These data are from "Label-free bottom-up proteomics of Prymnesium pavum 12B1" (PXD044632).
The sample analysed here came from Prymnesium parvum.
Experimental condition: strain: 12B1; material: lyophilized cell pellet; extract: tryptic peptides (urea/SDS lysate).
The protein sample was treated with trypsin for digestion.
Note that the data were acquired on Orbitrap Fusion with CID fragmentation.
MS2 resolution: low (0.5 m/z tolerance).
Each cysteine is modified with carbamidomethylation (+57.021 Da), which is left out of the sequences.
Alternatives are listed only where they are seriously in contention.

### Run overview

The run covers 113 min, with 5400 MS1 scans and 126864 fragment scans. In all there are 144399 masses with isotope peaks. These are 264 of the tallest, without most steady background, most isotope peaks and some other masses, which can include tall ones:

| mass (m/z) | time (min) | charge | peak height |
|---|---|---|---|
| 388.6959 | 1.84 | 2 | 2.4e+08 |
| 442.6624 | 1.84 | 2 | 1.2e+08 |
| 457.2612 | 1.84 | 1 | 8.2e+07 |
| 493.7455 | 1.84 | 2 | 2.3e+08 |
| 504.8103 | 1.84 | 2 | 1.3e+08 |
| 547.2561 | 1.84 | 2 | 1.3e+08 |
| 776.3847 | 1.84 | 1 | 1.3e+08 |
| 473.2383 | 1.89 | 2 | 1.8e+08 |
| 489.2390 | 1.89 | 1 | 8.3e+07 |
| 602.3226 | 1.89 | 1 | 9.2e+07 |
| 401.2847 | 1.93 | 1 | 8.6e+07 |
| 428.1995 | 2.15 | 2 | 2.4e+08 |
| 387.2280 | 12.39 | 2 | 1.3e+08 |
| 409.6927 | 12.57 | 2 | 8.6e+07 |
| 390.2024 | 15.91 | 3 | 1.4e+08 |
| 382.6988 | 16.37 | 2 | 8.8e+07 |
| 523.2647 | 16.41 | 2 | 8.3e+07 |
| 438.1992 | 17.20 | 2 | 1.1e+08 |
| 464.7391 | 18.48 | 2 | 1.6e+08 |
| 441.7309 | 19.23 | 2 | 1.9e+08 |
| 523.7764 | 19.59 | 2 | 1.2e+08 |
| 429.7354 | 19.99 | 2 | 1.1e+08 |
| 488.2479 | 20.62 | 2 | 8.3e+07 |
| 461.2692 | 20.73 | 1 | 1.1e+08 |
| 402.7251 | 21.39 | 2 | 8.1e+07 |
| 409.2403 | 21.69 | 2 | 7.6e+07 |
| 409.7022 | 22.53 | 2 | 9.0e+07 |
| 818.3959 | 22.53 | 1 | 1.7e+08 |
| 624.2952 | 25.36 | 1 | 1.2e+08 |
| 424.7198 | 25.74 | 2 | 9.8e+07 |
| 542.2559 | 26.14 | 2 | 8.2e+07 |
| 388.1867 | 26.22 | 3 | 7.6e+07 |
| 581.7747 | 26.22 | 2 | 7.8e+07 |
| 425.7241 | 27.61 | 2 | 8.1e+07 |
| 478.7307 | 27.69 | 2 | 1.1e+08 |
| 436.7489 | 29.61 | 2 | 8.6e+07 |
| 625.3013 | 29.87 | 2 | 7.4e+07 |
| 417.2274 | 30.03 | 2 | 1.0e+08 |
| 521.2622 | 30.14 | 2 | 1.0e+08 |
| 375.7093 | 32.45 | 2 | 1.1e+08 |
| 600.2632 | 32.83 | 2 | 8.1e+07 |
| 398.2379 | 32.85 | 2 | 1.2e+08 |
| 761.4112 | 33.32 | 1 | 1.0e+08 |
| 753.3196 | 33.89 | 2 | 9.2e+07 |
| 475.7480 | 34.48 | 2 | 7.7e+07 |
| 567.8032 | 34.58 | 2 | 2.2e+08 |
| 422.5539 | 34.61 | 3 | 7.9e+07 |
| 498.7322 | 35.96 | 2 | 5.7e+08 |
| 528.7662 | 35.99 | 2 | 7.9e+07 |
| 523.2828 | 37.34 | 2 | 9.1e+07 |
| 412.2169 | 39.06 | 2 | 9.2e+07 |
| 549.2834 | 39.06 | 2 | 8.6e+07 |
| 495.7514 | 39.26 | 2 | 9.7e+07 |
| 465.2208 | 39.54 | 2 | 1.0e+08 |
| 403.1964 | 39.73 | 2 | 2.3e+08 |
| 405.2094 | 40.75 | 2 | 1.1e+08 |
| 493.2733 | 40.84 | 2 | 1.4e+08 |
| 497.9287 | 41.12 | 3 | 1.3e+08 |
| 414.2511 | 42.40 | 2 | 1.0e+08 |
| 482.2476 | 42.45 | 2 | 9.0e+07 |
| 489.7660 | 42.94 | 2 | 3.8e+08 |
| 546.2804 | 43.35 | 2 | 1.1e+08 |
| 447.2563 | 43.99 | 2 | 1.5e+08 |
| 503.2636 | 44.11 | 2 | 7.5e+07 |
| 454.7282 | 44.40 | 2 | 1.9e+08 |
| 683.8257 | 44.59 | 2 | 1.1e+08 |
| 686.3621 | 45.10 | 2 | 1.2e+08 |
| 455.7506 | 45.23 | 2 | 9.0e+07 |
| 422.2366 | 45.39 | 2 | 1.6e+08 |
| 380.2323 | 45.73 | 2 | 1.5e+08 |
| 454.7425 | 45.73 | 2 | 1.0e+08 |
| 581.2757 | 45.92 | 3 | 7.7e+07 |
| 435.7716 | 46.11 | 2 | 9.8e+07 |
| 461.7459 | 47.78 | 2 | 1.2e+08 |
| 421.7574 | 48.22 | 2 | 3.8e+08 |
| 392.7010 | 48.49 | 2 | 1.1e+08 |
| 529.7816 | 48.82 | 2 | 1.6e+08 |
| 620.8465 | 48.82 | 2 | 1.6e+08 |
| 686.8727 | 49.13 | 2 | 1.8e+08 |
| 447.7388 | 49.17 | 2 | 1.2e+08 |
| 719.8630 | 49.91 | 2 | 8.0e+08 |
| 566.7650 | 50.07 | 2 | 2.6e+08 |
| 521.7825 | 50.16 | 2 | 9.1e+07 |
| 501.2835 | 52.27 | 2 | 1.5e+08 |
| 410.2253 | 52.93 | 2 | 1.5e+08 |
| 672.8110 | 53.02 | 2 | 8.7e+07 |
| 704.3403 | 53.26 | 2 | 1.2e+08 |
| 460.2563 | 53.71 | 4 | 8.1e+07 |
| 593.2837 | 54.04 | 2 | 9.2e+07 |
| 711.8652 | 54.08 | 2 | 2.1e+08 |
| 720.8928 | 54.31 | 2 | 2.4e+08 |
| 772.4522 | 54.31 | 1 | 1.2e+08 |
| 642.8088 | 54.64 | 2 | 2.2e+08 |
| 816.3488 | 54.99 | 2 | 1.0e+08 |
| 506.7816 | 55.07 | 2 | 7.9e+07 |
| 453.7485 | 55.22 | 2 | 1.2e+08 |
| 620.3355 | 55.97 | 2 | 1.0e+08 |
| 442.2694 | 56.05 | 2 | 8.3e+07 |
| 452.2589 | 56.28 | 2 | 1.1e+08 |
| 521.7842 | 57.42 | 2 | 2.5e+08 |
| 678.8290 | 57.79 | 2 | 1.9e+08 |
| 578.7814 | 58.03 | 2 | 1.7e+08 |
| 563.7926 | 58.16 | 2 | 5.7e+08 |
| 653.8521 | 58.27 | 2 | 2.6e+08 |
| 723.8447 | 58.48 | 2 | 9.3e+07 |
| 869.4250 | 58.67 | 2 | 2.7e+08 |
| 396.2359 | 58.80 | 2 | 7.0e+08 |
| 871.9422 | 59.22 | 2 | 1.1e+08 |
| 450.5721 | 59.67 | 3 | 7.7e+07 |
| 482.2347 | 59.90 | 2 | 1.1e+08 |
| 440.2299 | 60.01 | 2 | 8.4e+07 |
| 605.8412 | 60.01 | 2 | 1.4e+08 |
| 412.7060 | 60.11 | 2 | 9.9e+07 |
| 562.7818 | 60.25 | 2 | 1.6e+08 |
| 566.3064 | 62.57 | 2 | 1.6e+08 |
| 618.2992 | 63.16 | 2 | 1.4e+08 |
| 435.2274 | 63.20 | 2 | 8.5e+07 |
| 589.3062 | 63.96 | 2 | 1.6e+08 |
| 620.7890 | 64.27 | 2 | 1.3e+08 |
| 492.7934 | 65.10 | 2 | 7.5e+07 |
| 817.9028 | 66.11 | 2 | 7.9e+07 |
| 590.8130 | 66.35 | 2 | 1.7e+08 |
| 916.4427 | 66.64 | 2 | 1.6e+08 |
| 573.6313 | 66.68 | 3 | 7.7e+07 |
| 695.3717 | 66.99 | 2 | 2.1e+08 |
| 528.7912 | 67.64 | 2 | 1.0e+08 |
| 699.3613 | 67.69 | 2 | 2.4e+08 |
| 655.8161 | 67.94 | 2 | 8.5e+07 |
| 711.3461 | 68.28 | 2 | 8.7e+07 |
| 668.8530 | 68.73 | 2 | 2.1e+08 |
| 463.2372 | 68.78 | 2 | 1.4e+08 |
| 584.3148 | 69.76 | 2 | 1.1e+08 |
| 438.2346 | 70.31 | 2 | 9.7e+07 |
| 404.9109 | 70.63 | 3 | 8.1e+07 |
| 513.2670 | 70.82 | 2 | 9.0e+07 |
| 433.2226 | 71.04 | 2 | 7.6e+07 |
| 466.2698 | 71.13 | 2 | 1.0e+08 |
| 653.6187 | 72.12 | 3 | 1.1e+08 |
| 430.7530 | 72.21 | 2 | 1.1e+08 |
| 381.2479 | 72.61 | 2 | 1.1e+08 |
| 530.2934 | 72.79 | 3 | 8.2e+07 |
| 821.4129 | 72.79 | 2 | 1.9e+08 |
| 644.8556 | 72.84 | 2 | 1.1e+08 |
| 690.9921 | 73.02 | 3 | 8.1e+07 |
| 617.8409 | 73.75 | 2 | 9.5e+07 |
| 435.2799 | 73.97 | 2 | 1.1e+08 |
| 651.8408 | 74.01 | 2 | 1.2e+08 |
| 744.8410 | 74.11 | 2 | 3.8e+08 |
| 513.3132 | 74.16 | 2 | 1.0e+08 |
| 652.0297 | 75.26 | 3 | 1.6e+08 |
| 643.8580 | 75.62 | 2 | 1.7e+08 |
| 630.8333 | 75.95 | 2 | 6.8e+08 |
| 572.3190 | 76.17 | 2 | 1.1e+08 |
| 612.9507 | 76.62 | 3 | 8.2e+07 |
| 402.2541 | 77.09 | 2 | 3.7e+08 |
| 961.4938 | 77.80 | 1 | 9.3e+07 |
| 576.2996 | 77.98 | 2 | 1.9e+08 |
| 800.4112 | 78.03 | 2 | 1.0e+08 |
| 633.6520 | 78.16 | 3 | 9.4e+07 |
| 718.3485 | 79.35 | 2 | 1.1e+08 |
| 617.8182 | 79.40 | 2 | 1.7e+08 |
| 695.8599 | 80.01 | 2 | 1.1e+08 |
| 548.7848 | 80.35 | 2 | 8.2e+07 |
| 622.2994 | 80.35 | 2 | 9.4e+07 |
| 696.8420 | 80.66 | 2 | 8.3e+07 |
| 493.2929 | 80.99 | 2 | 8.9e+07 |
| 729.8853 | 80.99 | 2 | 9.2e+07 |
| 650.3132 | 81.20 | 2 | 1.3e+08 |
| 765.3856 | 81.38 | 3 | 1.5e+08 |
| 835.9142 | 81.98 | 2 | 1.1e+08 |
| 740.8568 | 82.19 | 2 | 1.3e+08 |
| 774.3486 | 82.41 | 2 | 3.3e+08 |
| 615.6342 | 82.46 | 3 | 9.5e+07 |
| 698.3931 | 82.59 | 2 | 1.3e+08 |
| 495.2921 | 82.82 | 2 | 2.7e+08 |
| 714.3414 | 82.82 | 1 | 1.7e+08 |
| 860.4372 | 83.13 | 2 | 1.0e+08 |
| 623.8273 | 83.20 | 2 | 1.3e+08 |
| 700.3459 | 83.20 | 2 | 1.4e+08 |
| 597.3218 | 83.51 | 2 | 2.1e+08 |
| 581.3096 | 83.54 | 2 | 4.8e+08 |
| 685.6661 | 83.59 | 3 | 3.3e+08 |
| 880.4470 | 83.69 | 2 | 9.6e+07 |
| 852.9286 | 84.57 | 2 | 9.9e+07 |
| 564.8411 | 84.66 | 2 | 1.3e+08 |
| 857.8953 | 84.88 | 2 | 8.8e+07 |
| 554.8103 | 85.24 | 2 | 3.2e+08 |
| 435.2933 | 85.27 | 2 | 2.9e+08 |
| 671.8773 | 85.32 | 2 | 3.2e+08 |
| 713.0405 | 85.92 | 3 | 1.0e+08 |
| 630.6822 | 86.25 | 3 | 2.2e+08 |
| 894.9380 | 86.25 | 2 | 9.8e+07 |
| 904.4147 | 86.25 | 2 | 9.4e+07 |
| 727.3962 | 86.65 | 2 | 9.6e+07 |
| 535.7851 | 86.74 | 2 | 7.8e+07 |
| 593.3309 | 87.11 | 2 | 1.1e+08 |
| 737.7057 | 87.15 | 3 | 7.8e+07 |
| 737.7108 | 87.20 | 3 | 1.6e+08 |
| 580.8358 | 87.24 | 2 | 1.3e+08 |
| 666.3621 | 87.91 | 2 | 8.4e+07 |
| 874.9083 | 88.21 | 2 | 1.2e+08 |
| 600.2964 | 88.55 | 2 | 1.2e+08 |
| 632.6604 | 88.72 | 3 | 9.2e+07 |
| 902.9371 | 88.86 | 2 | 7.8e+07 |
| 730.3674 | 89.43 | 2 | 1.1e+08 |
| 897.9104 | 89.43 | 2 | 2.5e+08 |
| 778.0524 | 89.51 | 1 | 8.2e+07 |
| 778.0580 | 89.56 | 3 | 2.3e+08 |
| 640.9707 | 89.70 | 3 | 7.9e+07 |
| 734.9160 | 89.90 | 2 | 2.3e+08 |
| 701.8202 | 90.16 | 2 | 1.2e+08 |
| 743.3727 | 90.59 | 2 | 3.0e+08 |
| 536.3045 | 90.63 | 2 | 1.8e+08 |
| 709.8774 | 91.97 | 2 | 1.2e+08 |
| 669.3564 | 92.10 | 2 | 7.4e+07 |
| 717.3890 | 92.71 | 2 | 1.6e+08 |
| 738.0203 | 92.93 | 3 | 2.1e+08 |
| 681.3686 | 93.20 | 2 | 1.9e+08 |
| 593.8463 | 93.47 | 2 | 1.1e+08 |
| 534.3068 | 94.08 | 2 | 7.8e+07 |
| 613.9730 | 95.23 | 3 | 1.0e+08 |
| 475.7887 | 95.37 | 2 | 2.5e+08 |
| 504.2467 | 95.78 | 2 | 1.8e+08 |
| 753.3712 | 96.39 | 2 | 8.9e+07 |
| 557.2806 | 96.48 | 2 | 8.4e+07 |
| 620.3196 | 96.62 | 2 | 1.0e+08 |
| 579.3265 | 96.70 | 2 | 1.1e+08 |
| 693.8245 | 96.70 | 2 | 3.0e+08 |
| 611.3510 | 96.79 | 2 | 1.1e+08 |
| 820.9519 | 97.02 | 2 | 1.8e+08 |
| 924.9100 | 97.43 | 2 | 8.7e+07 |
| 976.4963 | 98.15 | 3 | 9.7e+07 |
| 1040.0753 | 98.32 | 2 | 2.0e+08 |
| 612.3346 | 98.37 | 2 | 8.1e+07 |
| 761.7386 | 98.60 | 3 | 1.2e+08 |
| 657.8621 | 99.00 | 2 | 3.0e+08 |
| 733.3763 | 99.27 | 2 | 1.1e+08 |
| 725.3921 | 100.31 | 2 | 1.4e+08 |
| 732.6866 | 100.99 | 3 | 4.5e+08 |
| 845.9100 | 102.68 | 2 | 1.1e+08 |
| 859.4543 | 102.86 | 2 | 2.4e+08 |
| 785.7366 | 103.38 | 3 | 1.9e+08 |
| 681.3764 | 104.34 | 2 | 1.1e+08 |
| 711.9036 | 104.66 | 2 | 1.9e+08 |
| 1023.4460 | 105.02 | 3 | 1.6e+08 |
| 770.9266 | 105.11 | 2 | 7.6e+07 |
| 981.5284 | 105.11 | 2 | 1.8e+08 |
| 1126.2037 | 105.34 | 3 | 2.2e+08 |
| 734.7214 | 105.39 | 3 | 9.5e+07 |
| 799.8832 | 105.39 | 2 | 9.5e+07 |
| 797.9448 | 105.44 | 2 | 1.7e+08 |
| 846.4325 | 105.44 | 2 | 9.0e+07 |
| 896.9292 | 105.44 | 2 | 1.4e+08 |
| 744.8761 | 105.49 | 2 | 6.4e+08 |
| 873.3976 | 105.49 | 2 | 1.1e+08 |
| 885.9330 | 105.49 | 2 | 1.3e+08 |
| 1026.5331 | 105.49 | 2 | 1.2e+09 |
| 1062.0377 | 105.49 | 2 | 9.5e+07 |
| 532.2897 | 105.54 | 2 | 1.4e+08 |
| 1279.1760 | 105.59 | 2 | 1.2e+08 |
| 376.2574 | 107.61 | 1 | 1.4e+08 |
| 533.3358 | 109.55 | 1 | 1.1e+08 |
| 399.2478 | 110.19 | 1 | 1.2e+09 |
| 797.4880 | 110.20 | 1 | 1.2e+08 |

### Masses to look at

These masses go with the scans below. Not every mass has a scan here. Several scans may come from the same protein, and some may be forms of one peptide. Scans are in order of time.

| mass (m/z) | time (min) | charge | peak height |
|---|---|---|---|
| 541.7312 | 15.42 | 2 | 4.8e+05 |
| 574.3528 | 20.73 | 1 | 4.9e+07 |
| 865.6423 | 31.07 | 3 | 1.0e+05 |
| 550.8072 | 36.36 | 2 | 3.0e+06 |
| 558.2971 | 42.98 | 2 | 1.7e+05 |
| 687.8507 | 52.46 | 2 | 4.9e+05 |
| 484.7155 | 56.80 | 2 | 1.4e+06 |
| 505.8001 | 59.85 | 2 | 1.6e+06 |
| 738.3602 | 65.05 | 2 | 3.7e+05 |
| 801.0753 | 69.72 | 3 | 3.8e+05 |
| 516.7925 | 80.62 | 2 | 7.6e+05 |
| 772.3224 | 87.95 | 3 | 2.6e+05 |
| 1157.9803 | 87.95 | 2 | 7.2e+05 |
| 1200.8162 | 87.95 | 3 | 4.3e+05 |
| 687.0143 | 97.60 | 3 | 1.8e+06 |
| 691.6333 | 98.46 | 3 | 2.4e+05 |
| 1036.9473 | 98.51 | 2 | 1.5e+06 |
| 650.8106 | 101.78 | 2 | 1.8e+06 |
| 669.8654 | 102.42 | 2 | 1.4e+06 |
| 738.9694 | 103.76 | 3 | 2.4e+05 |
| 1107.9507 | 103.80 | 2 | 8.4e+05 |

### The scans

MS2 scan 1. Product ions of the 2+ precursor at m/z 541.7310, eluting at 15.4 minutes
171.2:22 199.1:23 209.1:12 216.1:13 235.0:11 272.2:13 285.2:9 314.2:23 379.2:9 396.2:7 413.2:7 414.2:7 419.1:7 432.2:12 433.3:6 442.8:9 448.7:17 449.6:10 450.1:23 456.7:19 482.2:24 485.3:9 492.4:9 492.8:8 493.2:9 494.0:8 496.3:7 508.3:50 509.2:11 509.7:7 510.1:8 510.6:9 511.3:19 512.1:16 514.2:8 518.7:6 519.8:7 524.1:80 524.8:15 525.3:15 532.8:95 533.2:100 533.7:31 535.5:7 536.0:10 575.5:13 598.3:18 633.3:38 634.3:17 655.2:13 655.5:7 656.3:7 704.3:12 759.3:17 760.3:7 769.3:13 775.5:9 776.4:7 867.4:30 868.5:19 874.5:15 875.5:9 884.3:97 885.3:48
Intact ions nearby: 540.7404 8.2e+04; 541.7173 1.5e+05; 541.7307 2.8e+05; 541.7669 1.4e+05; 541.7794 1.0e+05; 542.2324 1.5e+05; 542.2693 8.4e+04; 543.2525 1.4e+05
Likeliest peptide: unknown

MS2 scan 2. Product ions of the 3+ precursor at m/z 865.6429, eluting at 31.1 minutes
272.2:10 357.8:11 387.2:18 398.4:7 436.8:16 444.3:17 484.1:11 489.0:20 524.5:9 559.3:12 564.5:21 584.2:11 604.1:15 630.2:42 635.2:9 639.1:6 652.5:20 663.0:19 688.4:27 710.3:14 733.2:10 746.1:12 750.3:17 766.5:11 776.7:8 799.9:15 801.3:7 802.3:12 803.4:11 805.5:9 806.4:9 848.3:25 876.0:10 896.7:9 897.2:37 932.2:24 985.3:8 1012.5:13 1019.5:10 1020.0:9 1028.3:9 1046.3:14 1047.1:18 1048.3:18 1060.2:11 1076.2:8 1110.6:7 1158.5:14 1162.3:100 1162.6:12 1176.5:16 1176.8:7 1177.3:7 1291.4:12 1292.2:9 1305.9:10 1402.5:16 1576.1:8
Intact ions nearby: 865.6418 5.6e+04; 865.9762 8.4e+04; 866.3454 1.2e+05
Likeliest peptide: NKADEDEEDEEDEDEDDEGDPR [99%]
From: RNA polymerase-associated protein LEO1 (AB1Y20_019354, A0AB34JRI0)
Identified fragments: 272.2 is y2 +PR, 387.2 is y3 +D, 444.3 is y4 +G, 688.4 is y6 +DE, 932.2 is y8 +ED, 1176.5 is y10 +ED, 1291.4 is y11 +D, 1019.5 is y17++, 1176.8 is y20++ +ADE, 802.3 is b7, 1046.3 is b9 +ED, 710.3 is b12++ +EED, 1076.2 is b18++, 1162.3 is b20++ +GD, 1028.3 is b9-H2O, 897.2 is b15++ or y15++, 1158.5 is b10-NH3 or y10-H2O, 1402.5 is y12-H2O or b12-NH3, 1292.2 is y11 iso1

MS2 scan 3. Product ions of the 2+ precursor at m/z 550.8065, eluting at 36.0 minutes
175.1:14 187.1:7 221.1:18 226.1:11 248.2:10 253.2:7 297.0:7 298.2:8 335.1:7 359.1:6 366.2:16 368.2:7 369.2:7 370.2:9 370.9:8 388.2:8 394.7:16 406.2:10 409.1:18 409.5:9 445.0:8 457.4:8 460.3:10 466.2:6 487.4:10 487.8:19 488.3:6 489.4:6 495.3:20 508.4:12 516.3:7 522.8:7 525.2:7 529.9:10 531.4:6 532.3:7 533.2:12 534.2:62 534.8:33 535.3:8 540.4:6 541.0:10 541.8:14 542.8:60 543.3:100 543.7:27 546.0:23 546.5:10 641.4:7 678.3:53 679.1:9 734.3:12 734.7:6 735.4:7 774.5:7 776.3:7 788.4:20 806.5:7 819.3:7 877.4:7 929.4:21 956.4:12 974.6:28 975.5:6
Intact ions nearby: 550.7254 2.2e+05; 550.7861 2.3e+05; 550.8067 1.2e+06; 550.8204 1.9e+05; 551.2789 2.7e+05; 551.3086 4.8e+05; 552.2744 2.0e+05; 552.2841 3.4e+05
Likeliest peptide: unidentified

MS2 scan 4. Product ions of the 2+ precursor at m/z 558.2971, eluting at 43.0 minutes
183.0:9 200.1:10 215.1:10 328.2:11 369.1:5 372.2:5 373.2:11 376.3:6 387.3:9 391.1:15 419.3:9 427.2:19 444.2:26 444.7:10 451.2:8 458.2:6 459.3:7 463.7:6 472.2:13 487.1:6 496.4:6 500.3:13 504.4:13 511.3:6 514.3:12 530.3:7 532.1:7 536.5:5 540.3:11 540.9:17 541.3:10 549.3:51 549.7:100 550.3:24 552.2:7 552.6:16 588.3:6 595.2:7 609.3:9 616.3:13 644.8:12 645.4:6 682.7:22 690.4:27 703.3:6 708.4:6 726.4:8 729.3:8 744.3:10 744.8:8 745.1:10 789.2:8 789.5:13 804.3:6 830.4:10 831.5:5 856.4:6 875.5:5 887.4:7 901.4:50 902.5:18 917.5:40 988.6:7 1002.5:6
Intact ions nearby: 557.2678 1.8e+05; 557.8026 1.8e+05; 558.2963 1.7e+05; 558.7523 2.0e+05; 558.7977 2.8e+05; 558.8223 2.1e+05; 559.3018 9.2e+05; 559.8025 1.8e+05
Likeliest peptide: ITATLENPEK [99%]
From: RNA polymerase-associated protein LEO1 (AB1Y20_019354, A0AB34JRI0)
Identified fragments: 373.2 is y3 +PEK, 487.1 is y4 +N, 616.3 is y5 +E, 729.3 is y6 +L, 830.4 is y7 +T, 901.4 is y8 +A, 451.2 is y8++, 1002.5 is y9 +T, 215.1 is b2 +IT, 387.3 is b4 +AT, 500.3 is b5 +L, 726.4 is b7-NH3, 549.7 is precursor-H2O++, 831.5 is y7 iso1, 902.5 is y8 iso1

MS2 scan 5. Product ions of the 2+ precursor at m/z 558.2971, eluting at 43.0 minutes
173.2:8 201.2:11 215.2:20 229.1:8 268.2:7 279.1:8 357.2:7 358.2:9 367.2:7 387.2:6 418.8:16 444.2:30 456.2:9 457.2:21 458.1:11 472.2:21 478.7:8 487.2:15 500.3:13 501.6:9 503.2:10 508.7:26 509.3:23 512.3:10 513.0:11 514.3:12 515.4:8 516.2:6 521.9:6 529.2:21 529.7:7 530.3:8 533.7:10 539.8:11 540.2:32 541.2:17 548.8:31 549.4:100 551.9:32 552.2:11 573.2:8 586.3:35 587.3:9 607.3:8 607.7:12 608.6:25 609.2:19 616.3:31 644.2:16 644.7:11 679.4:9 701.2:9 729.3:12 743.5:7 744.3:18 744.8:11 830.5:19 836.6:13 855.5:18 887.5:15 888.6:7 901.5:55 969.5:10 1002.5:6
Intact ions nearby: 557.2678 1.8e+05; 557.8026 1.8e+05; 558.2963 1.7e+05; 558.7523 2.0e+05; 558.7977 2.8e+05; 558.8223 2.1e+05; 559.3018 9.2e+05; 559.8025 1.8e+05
Same precursor as scan 4 and at about the same time. The peaks in common include that scan's b4, b5, y4, y5, y6, y7, y8 and y9.
Likeliest peptide: ITATLENPEK [99%]
From: RNA polymerase-associated protein LEO1 (AB1Y20_019354, A0AB34JRI0)
Identified fragments: 487.2 is y4, 616.3 is y5 +E, 729.3 is y6 +L, 830.5 is y7 +T, 901.5 is y8 +A, 1002.5 is y9 +T, 215.2 is b2 +IT, 387.2 is b4 +AT, 500.3 is b5 +L, 743.5 is b7 +EN, 969.5 is b9 +PE, 268.2 is b3-H2O, 549.4 is precursor-H2O++

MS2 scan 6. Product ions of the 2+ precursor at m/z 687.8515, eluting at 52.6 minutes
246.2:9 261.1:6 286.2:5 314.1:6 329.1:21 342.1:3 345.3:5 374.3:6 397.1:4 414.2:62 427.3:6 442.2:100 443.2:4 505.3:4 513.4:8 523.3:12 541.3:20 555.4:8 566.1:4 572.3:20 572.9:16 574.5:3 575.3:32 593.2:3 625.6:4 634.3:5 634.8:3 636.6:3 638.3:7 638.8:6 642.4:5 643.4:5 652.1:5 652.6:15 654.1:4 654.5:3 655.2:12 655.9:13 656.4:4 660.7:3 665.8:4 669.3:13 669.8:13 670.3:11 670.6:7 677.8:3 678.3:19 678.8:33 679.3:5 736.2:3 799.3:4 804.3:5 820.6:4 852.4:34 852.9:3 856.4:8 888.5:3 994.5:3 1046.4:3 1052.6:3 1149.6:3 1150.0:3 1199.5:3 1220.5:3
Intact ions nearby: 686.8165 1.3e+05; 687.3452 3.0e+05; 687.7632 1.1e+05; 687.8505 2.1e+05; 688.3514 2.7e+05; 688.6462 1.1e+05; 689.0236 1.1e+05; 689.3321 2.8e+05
Likeliest peptide: GPAPAEPEAPSVPR [85%]; anything else [15%]
From: Uncharacterized protein (AB1Y20_009596, A0AB34K4Q4)
Identified fragments: 555.4 is y5, 852.4 is y8 +PEA, 1052.6 is y10 +AE, 1149.6 is y11 +P, 575.3 is y11++, 523.3 is b6, 820.6 is b9 +PEA, 505.3 is b6-H2O, 678.8 is precursor-H2O++

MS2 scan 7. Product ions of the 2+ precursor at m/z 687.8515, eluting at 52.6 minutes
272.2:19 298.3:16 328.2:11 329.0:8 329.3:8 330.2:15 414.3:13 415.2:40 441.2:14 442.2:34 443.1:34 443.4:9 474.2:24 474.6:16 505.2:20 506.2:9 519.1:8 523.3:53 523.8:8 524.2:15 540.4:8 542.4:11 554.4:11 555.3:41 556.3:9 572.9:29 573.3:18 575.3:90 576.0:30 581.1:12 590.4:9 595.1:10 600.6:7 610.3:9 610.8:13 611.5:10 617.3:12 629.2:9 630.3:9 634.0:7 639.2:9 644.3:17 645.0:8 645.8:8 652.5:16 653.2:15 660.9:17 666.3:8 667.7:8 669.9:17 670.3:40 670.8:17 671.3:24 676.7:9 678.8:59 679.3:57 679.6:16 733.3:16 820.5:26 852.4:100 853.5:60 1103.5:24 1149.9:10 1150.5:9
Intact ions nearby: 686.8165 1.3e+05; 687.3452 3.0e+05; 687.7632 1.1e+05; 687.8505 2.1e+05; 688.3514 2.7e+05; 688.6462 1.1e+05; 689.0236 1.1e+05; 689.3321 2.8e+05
The same precursor as scan 6 and at about the same time. The peaks in common include scan 6's b6, b9, y5, y8 and y11++.
Likeliest peptide: GPAPAEPEAPSVPR [90%]
From: Uncharacterized protein (AB1Y20_009596, A0AB34K4Q4)
Identified fragments: 272.2 is y2 +PR, 555.3 is y5 +PSV, 852.4 is y8 +PEA, 575.3 is y11++ +PAE, 610.8 is y12++ +A, 523.3 is b6, 820.5 is b9 +PEA, 1103.5 is b12 +PSV, 505.2 is b6-H2O, 678.8 is precursor-H2O++, 506.2 is b6-H2O iso1, 556.3 is y5 iso1, 853.5 is y8 iso1

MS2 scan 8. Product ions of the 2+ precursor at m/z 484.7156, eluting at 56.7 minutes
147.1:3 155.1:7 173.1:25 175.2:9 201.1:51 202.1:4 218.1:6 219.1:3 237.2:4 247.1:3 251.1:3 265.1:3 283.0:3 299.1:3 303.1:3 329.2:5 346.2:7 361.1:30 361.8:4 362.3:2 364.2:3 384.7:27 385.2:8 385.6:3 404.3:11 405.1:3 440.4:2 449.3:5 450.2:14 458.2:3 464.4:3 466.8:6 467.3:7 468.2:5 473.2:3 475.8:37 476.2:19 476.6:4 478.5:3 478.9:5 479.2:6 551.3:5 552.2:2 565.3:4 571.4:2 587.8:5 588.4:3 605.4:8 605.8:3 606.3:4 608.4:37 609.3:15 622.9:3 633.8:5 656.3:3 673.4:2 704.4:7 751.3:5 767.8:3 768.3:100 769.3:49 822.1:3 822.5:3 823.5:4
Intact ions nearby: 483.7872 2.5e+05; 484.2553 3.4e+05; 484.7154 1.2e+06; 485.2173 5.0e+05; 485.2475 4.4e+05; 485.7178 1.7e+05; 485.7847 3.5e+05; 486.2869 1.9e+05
Likeliest peptide: AECGFWAK [99%]
From: ShKT domain-containing protein (AB1Y20_010898, A0AB34IT45)
Identified fragments: 147.1 is y1 +K, 218.1 is y2 +A, 404.3 is y3 +W, 551.3 is y4 +F, 608.4 is y5 +G, 768.3 is y6 +C, 384.7 is y6++, 201.1 is b2 +AE, 361.1 is b3 +C, 565.3 is b5 +GF, 173.1 is a2, 475.8 is precursor-H2O++, 552.2 is y4 iso1, 609.3 is y5 iso1, 769.3 is y6 iso1

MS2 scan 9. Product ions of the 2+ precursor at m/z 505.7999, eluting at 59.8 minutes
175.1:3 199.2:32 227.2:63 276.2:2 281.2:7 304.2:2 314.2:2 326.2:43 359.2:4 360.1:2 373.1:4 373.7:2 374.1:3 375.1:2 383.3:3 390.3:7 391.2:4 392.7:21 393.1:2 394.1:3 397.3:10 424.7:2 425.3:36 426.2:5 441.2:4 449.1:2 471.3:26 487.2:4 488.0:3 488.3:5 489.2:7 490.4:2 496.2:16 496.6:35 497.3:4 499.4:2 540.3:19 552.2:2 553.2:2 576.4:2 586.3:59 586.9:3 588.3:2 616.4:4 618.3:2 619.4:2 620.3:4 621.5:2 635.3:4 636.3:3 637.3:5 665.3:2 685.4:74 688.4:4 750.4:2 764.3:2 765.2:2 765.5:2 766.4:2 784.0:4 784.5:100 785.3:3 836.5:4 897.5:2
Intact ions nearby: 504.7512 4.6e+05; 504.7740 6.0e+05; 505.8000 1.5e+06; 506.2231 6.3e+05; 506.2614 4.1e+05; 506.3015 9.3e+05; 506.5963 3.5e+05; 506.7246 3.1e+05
Likeliest peptide: LLVVDPAQR [99%]
From: Protein kinase domain-containing protein (AB1Y20_022884, A0AB34JE27)
Identified fragments: 175.1 is y1 +R, 471.3 is y4 +PAQ, 586.3 is y5 +D, 685.4 is y6 +V, 784.5 is y7 +V, 392.7 is y7++, 227.2 is b2 +LL, 326.2 is b3 +V, 425.3 is b4 +V, 540.3 is b5 +D, 637.3 is b6 +P, 836.5 is b8 +AQ, 619.4 is b6-H2O, 199.2 is a2, 397.3 is a4, 496.6 is precursor-H2O++, 426.2 is b4 iso1, 785.3 is y7 iso1

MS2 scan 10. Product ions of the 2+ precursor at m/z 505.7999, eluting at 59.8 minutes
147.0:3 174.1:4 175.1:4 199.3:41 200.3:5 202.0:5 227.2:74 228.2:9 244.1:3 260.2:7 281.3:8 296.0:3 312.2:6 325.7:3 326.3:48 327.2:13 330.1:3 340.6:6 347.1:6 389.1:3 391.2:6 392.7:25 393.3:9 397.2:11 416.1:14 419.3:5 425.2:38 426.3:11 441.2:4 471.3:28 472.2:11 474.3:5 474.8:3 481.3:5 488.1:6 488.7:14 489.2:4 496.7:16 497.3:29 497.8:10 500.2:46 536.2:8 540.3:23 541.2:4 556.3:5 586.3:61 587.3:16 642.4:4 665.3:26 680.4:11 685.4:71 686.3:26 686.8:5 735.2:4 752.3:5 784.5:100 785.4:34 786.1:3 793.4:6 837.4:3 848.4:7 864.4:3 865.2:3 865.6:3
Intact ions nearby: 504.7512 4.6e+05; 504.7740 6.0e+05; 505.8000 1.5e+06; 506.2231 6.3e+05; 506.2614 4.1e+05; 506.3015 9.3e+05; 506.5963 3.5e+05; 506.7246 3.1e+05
Same precursor as scan 9 and at about the same time. The peaks in common include scan 9's b4, b5, y1, y4, y5, y6, y7 and y7++.
Likeliest peptide: LLVVDPAQR [99%]
From: Protein kinase domain-containing protein (AB1Y20_022884, A0AB34JE27)
Identified fragments: 175.1 is y1 +R, 471.3 is y4 +PAQ, 586.3 is y5 +D, 685.4 is y6 +V, 784.5 is y7 +V, 392.7 is y7++, 227.2 is b2 +LL, 326.3 is b3 +V, 425.2 is b4 +V, 540.3 is b5 +D, 199.3 is a2, 496.7 is precursor-H2O++, 426.3 is b4 iso1, 472.2 is y4 iso1, 541.2 is b5 iso1, 587.3 is y5 iso1, 686.3 is y6 iso1, 785.4 is y7 iso1

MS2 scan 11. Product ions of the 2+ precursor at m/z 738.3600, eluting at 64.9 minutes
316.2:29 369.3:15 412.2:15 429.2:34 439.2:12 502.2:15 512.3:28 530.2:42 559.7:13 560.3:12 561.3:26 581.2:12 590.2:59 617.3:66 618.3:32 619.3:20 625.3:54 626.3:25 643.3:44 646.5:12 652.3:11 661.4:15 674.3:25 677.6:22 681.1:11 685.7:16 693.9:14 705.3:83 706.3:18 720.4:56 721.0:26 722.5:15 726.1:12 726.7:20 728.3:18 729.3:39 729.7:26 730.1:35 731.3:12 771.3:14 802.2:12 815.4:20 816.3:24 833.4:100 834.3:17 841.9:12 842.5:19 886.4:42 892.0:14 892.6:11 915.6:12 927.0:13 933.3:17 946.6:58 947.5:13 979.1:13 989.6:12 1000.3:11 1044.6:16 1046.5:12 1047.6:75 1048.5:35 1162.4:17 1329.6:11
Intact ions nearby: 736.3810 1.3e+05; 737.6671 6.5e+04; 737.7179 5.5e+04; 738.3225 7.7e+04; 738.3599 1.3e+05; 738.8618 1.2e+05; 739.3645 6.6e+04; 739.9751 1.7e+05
Likeliest peptide: SDIITIQDPSDGSK [99%]
From: RING-type E3 ubiquitin transferase (AB1Y20_008435, A0AB34IUI7)
Identified fragments: 590.2 is y6, 705.3 is y7 +D, 833.4 is y8 +Q, 946.6 is y9 +I, 1047.6 is y10 +T, 316.2 is b3 +SDI, 429.2 is b4 +I, 530.2 is b5 +T, 643.3 is b6 +I, 771.3 is b7 +Q, 886.4 is b8 +D, 1329.6 is b13, 816.3 is y8-NH3, 512.3 is b5-H2O, 625.3 is b6-H2O, 502.2 is a5, 729.3 is precursor-H2O++, 626.3 is b6-H2O iso1, 706.3 is y7 iso1, 834.3 is y8 iso1, 947.5 is y9 iso1, 1048.5 is y10 iso1

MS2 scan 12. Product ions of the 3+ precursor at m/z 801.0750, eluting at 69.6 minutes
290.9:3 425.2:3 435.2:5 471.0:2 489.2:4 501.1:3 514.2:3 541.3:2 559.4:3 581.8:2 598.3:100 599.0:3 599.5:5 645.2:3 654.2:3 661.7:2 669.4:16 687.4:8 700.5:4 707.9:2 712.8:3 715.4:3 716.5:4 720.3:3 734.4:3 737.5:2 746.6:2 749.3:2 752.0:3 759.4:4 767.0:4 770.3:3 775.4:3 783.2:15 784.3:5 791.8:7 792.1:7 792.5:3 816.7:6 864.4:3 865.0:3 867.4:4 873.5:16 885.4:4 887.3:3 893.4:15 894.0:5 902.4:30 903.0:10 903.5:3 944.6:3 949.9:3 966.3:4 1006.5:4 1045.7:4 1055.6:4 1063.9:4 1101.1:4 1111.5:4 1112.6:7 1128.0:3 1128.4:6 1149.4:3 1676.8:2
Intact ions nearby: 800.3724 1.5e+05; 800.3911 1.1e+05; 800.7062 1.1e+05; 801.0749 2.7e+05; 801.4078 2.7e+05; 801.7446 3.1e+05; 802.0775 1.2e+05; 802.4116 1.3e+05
Likeliest peptide: SIPSSSSIKPAEATTAGFAPPEQK [99%]
From: RING-type E3 ubiquitin transferase (AB1Y20_008435, A0AB34IUI7)
Identified fragments: 598.3 is y5, 669.4 is y6 +A, 873.5 is y8 +GF, 944.6 is y9 +A, 1045.7 is y10 +T, 1101.1 is y22++, 559.4 is b6, 759.4 is b8 +SI, 902.4 is b19++, 541.3 is b6-H2O, 893.4 is b19-H2O++

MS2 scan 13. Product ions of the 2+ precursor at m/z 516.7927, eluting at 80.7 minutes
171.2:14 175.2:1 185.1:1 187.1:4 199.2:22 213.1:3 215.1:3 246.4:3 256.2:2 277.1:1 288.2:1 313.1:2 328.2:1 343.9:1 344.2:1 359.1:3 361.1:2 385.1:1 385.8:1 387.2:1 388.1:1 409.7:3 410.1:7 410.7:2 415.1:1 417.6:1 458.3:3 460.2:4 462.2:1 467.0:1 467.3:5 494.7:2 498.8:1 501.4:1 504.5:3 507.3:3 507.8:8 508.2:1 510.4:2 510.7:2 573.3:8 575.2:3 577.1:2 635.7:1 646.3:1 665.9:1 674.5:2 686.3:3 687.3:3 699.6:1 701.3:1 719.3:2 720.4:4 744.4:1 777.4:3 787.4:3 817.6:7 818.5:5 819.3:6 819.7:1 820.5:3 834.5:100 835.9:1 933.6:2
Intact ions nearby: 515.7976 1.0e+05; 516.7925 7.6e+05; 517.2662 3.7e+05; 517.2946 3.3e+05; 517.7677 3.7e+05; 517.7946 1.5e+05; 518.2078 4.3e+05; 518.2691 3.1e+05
Likeliest peptide: VVGGFDVLAR [99%]
From: RING-type E3 ubiquitin transferase (AB1Y20_008435, A0AB34IUI7)
Identified fragments: 359.1 is y3 +LAR, 458.3 is y4 +V, 573.3 is y5 +D, 720.4 is y6 +F, 777.4 is y7 +G, 834.5 is y8 +G, 467.3 is y9++ +V, 199.2 is b2 +VV, 460.2 is b5 +GGF, 575.2 is b6 +D, 787.4 is b8 +VL, 171.2 is a2, 507.8 is precursor-H2O++

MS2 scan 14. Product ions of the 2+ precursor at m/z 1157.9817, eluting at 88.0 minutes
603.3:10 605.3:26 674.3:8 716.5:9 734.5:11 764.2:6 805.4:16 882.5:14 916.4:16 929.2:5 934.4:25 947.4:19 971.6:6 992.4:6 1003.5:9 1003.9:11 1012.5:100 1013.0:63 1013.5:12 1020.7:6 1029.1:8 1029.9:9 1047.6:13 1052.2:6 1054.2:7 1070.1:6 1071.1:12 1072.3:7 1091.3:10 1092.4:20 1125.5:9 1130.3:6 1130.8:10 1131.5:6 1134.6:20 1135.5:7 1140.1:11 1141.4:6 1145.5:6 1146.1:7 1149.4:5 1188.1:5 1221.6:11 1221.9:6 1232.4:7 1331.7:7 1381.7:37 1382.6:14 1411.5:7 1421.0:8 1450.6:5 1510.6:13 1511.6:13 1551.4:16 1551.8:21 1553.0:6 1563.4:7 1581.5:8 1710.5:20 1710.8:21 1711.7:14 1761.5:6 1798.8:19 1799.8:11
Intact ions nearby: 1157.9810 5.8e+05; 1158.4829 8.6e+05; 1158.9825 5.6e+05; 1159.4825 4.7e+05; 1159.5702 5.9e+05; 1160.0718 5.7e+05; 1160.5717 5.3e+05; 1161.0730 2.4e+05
Likeliest peptide: MCPQSCGICSSLEAESKEEL [99%]
From: ShKT domain-containing protein (AB1Y20_010898, A0AB34IT45)
Identified fragments: 605.3 is y5, 734.5 is y6 +E, 805.4 is y7 +A, 1047.6 is y9 +LE, 1134.6 is y10 +S, 1221.6 is y11 +S, 1381.7 is y12 +C, 1551.8 is y14 +GI, 1798.8 is y16 +SC, 1012.5 is y18++ +PQ, 764.2 is b6, 1510.6 is b13, 1581.5 is b14 +A, 1710.8 is b15 +E, 1003.5 is y18-H2O++, 1563.4 is b14-H2O, 916.4 is b8-H2O or y8-H2O, 934.4 is b8 or y8, 1092.4 is y19++ or b19++, 1135.5 is y10 iso1, 1382.6 is y12 iso1, 1511.6 is b13 iso1, 1553.0 is y14 iso1, 1799.8 is y16 iso1

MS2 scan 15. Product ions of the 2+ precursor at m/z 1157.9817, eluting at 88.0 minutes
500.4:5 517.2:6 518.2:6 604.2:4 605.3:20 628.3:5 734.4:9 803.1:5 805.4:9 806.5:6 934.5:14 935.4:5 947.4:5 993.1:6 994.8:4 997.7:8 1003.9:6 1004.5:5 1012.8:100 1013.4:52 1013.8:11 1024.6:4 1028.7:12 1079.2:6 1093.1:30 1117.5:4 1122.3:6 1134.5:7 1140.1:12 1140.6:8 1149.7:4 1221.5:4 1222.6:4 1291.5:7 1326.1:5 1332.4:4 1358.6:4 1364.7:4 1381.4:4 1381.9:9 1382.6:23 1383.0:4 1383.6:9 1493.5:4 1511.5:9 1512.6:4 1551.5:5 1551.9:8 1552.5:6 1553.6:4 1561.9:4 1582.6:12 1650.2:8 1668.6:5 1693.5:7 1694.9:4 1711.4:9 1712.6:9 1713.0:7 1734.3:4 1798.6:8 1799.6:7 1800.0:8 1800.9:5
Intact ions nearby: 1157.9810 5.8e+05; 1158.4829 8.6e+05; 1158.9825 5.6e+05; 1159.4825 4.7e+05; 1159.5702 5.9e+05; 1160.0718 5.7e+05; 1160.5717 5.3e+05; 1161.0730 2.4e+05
The same precursor as scan 14 and at about the same time. Shared peaks include scan 14's y5, y6, y7, y10, y12, y14, y16 and y18++.
Likeliest peptide: MCPQSCGICSSLEAESKEEL [99%]
From: ShKT domain-containing protein (AB1Y20_010898, A0AB34IT45)
Identified fragments: 518.2 is y4, 605.3 is y5 +S, 734.4 is y6 +E, 805.4 is y7 +A, 1134.5 is y10 +SLE, 1381.9 is y12 +CS, 1551.9 is y14 +GI, 1798.6 is y16 +SC, 1012.8 is y18++ +PQ, 517.2 is b4, 604.2 is b5 +S, 1117.5 is y10-NH3, 1694.9 is y15-NH3, 1493.5 is b13-NH3, 934.5 is y8 or b8, 806.5 is y7 iso1, 1799.6 is y16 iso1

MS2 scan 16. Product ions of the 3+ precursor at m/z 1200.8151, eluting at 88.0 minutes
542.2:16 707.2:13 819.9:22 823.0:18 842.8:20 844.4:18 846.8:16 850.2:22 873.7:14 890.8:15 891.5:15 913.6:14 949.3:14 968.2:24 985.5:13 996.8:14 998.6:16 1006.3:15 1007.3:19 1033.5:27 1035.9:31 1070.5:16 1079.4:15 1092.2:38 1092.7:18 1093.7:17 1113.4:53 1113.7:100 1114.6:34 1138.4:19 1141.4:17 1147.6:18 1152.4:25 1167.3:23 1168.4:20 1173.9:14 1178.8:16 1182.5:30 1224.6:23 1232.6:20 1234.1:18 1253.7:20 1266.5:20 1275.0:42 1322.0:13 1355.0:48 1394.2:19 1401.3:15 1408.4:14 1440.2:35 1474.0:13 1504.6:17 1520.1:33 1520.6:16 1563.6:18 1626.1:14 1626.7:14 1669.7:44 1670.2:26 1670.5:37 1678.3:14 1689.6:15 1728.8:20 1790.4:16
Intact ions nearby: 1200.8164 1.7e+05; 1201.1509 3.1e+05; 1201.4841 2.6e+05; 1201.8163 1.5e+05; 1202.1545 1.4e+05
Likeliest peptide: TCPTTCGICTPECVDSM(+15.99)AECPGWAHLGECVK picked at isotope +1 [75%]; TCPTTCGICTP(+15.99)ECVDSMAECPGWAHLGECVK picked at isotope +1 [10%]; anything else [15%]
Localization is not certain.
From: ShKT domain-containing protein (AB1Y20_010898, A0AB34IT45)
Identified fragments, taking the likeliest candidate: 913.6 is y8, 1253.7 is y11 +PGW, 1224.6 is y21++, 1275.0 is y22++ +T, 1355.0 is y23++ +C, 1440.2 is y25++ +GI, 1520.1 is y26++ +C, 1669.7 is y29++ +PTT, 1113.7 is y29+++, 891.5 is b8, 1152.4 is b10 +CT, 1173.9 is b20++, 1504.6 is b26++, 1033.5 is b9-H2O, 1167.3 is y20-H2O++ or y30+++

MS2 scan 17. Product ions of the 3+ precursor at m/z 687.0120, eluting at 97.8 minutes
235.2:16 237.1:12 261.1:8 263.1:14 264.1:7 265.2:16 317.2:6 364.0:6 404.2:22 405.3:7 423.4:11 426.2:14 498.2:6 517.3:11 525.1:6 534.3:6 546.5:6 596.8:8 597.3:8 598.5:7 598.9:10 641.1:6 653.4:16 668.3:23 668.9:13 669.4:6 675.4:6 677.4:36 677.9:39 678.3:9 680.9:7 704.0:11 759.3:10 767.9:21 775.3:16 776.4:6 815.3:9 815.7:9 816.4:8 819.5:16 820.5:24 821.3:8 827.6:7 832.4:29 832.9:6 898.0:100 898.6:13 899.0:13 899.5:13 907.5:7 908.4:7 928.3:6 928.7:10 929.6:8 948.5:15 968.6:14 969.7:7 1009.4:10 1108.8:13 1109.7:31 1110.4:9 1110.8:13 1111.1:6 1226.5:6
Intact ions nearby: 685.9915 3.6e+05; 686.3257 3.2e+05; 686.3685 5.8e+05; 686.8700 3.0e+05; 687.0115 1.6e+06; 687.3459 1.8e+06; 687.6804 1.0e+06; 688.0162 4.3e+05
Likeliest peptide: YTMEQTLAHPWLAEAVAK [90%]
From: Protein kinase domain-containing protein (AB1Y20_022884, A0AB34JE27)
Identified fragments: 317.2 is y3 +VAK, 517.3 is y5 +EA, 597.3 is y11++, 704.0 is y13++ +TL, 767.9 is y14++ +Q, 832.4 is y15++ +E, 898.0 is y16++ +M, 265.2 is b2 +YT, 525.1 is b4 +ME, 827.6 is b14-H2O++, 237.1 is a2, 653.4 is b5 or y12++

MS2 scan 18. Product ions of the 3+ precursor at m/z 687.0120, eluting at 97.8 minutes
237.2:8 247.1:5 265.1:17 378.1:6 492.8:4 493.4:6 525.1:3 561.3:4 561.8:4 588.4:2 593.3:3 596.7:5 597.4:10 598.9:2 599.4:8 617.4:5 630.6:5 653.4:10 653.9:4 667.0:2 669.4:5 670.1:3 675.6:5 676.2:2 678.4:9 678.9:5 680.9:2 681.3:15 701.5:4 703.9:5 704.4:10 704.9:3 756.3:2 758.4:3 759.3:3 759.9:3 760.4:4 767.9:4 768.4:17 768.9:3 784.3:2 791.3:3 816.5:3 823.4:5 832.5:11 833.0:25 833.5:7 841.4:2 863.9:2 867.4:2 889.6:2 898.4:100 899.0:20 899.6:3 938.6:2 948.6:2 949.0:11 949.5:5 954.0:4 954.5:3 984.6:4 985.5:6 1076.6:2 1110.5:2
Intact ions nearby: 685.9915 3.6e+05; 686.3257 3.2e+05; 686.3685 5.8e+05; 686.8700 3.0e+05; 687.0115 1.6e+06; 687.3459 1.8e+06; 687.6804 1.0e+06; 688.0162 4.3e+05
Same precursor as scan 17 and at about the same time. The peaks in common include scan 17's b2, b4, y13++, y14++, y15++ and y16++.
Likeliest peptide: YTMEQTLAHPWLAEAVAK [99%]
From: Protein kinase domain-containing protein (AB1Y20_022884, A0AB34JE27)
Identified fragments: 701.5 is y7, 984.6 is y9 +PW, 492.8 is y9++, 561.3 is y10++ +H, 704.4 is y13++ +TLA, 768.4 is y14++ +Q, 832.5 is y15++ +E, 898.4 is y16++ +M, 599.4 is y16+++, 265.1 is b2 +YT, 525.1 is b4 +ME, 867.4 is b7 +QTL, 938.6 is b8 +A, 247.1 is b2-H2O, 237.2 is a2, 653.4 is b5 or y12++, 681.3 is precursor-H2O+++

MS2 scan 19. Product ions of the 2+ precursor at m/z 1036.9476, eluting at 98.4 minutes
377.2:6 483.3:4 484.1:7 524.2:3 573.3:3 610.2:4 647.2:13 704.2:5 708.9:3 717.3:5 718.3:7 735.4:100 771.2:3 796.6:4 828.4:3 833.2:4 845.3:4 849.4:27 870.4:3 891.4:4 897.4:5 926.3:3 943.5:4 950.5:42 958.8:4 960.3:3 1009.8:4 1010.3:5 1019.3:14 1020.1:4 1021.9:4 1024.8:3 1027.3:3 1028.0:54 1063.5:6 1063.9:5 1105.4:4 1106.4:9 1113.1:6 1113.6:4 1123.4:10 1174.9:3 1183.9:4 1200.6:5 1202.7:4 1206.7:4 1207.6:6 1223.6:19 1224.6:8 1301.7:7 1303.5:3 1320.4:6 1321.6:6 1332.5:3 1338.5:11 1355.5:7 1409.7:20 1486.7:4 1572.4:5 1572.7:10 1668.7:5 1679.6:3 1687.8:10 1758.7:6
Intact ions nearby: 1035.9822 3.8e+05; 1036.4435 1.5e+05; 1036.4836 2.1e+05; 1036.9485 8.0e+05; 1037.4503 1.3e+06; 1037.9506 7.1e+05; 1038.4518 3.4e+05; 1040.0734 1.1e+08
Likeliest peptide: QWADYGECITNPNFMAR [99%]
From: ShKT domain-containing protein (AB1Y20_010898, A0AB34IT45)
Identified fragments: 377.2 is y3 +MAR, 524.2 is y4 +F, 735.4 is y6 +PN, 849.4 is y7 +N, 950.5 is y8 +T, 1063.5 is y9 +I, 1223.6 is y10 +C, 1409.7 is y12 +GE, 1572.7 is y13 +Y, 1687.8 is y14 +D, 1758.7 is y15 +A, 1010.3 is b8, 1123.4 is b9 +I, 1338.5 is b11 +TN, 717.3 is y6-H2O, 718.3 is y6-NH3, 483.3 is b4-H2O, 647.2 is b5-NH3, 704.2 is b6-NH3, 1105.4 is b9-H2O, 1106.4 is b9-NH3, 1207.6 is b10-NH3, 1679.6 is b14-NH3, 1028.0 is precursor-H2O++

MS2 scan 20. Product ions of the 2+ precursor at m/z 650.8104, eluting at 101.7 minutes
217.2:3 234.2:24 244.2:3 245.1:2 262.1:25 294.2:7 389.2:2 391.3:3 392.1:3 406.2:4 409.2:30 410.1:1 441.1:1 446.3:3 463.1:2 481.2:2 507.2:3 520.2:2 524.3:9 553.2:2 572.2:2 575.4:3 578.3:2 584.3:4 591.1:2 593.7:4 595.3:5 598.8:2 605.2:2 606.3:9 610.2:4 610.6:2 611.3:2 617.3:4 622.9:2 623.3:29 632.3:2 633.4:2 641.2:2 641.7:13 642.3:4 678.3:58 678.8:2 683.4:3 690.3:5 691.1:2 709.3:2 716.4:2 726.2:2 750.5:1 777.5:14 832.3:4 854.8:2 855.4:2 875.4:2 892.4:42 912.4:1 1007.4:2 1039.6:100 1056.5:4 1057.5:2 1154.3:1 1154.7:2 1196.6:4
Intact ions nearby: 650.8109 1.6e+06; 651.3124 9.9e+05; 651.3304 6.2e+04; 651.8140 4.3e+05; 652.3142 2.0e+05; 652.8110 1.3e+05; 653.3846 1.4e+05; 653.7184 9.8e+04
Likeliest peptide: NFFDVPTADFK [99%]
From: Uncharacterized protein (AB1Y20_009596, A0AB34K4Q4)
Identified fragments: 294.2 is y2 +FK, 678.3 is y6, 777.5 is y7 +V, 892.4 is y8 +D, 1039.6 is y9 +F, 520.2 is y9++, 262.1 is b2 +NF, 524.3 is b4 +FD, 623.3 is b5 +V, 1007.4 is b9, 244.2 is b2-H2O, 507.2 is b4-NH3, 605.2 is b5-H2O, 606.3 is b5-NH3, 234.2 is a2, 595.3 is a5, 409.2 is y3 or b3, 641.7 is precursor-H2O++

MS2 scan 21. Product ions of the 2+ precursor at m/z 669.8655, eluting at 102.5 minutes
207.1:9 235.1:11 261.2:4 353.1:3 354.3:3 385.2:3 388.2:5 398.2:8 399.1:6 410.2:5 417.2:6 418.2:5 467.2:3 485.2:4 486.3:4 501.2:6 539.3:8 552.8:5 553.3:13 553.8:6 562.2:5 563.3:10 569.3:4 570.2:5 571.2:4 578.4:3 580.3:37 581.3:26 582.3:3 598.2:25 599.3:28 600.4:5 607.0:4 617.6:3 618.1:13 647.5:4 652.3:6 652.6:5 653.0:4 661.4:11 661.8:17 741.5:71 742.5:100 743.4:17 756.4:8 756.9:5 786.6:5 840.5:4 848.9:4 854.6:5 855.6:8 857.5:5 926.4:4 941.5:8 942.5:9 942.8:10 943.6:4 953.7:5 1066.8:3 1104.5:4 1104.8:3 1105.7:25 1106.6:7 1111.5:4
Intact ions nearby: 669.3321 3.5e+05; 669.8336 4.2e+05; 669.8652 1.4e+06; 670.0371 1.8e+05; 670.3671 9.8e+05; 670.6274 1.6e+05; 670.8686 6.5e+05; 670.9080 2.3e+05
Likeliest peptide: SFYSLPAEALIK [90%]
From: EF-hand domain-containing protein (AB1Y20_008507, A0AB34ITA6)
Identified fragments: 741.5 is y7, 854.6 is y8 +L, 941.5 is y9 +S, 552.8 is y10++ +Y, 235.1 is b2 +SF, 398.2 is b3 +Y, 485.2 is b4 +S, 598.2 is b5 +L, 467.2 is b4-H2O, 580.3 is b5-H2O, 207.1 is a2, 570.2 is a5, 661.8 is precursor-NH3++

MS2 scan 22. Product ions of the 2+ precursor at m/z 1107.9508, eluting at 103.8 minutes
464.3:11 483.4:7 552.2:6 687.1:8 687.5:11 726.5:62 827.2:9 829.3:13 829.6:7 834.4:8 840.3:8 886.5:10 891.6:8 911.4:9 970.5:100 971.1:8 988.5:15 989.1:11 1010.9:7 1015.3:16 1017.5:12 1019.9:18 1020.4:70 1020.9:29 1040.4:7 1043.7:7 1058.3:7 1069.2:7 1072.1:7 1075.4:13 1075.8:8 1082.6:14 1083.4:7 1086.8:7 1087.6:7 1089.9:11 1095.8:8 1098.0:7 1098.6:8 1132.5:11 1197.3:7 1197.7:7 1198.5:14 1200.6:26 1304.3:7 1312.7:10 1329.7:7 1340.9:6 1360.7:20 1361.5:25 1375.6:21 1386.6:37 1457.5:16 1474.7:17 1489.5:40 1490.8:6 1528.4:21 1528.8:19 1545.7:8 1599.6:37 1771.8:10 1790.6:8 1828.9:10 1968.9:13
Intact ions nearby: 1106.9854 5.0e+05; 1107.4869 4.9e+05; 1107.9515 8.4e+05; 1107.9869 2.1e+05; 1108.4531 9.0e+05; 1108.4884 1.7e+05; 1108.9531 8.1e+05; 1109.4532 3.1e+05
Likeliest peptide: DCPGWAAAGECEANPGFMFK [99%]
From: ShKT domain-containing protein (AB1Y20_010898, A0AB34IT45)
Identified fragments: 726.5 is y6, 840.3 is y7 +N, 911.4 is y8 +A, 1040.4 is y9 +E, 1200.6 is y10 +C, 1329.7 is y11 +E, 1386.6 is y12 +G, 1457.5 is y13 +A, 1528.4 is y14 +A, 1599.6 is y15 +A, 970.5 is y18++ +PGW, 687.1 is b6, 829.3 is b8 +AA, 886.5 is b9 +G, 1015.3 is b10 +E, 1304.3 is b12 +CE, 1375.6 is b13 +A, 1489.5 is b14 +N, 1790.6 is b17 +PGF

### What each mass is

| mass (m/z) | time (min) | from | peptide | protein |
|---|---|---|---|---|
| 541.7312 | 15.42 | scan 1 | unlabelled | - |
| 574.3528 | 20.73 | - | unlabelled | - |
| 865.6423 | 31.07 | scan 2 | NKADEDEEDEEDEDEDDEGDPR | RNA polymerase-associated protein LEO1 (A0AB34JRI0) |
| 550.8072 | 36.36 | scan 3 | unlabelled | - |
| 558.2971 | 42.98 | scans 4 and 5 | ITATLENPEK | RNA polymerase-associated protein LEO1 (A0AB34JRI0) |
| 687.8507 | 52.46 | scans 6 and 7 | GPAPAEPEAPSVPR | Uncharacterized protein (A0AB34K4Q4) |
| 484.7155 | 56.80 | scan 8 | AECGFWAK | ShKT domain-containing protein (A0AB34IT45) |
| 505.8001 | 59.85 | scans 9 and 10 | LLVVDPAQR | Protein kinase domain-containing protein (A0AB34JE27) |
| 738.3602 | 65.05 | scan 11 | SDIITIQDPSDGSK | RING-type E3 ubiquitin transferase (A0AB34IUI7) |
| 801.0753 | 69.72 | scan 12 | SIPSSSSIKPAEATTAGFAPPEQK | RING-type E3 ubiquitin transferase (A0AB34IUI7) |
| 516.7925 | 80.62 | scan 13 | VVGGFDVLAR | RING-type E3 ubiquitin transferase (A0AB34IUI7) |
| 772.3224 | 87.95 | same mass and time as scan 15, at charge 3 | MCPQSCGICSSLEAESKEEL | ShKT domain-containing protein (A0AB34IT45) |
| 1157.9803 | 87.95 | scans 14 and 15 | MCPQSCGICSSLEAESKEEL | ShKT domain-containing protein (A0AB34IT45) |
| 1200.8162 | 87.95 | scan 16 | TCPTTCGICTPECVDSM(+15.99)AECPGWAHLGECVK picked at isotope +1 (site uncertain) | ShKT domain-containing protein (A0AB34IT45) |
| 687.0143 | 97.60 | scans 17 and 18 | YTMEQTLAHPWLAEAVAK | Protein kinase domain-containing protein (A0AB34JE27) |
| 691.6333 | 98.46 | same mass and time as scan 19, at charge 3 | QWADYGECITNPNFMAR | ShKT domain-containing protein (A0AB34IT45) |
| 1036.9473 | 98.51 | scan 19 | QWADYGECITNPNFMAR | ShKT domain-containing protein (A0AB34IT45) |
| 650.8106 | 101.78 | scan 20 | NFFDVPTADFK | Uncharacterized protein (A0AB34K4Q4) |
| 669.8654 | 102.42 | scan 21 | SFYSLPAEALIK | EF-hand domain-containing protein (A0AB34ITA6) |
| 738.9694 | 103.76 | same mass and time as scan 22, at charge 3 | DCPGWAAAGECEANPGFMFK | ShKT domain-containing protein (A0AB34IT45) |
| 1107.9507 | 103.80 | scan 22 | DCPGWAAAGECEANPGFMFK | ShKT domain-containing protein (A0AB34IT45) |

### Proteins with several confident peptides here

- Scans 2, 4 and 5: 2 peptides of RNA polymerase-associated protein LEO1 (AB1Y20_019354, A0AB34JRI0). These scans cover residues 236-245 and 328-349 of its 370 residues.
- Scans 6, 7 and 20: 2 peptides of Uncharacterized protein (AB1Y20_009596, A0AB34K4Q4). These scans cover residues 207-217 and 312-325 of its 1074 residues.
- Scans 8, 14, 15, 16, 19 and 22: 5 peptides of ShKT domain-containing protein (AB1Y20_010898, A0AB34IT45). These scans cover residues 19-26, 78-108, 134-153, 181-197 and 236-255 of its 255 residues.
- Scans 9, 10, 17 and 18: 2 peptides of Protein kinase domain-containing protein (AB1Y20_022884, A0AB34JE27). These scans cover residues 276-302 of its 349 residues.
- Scans 11, 12 and 13: 3 peptides of RING-type E3 ubiquitin transferase (AB1Y20_008435, A0AB34IUI7). These scans cover residues 152-165, 205-228 and 408-417 of its 555 residues.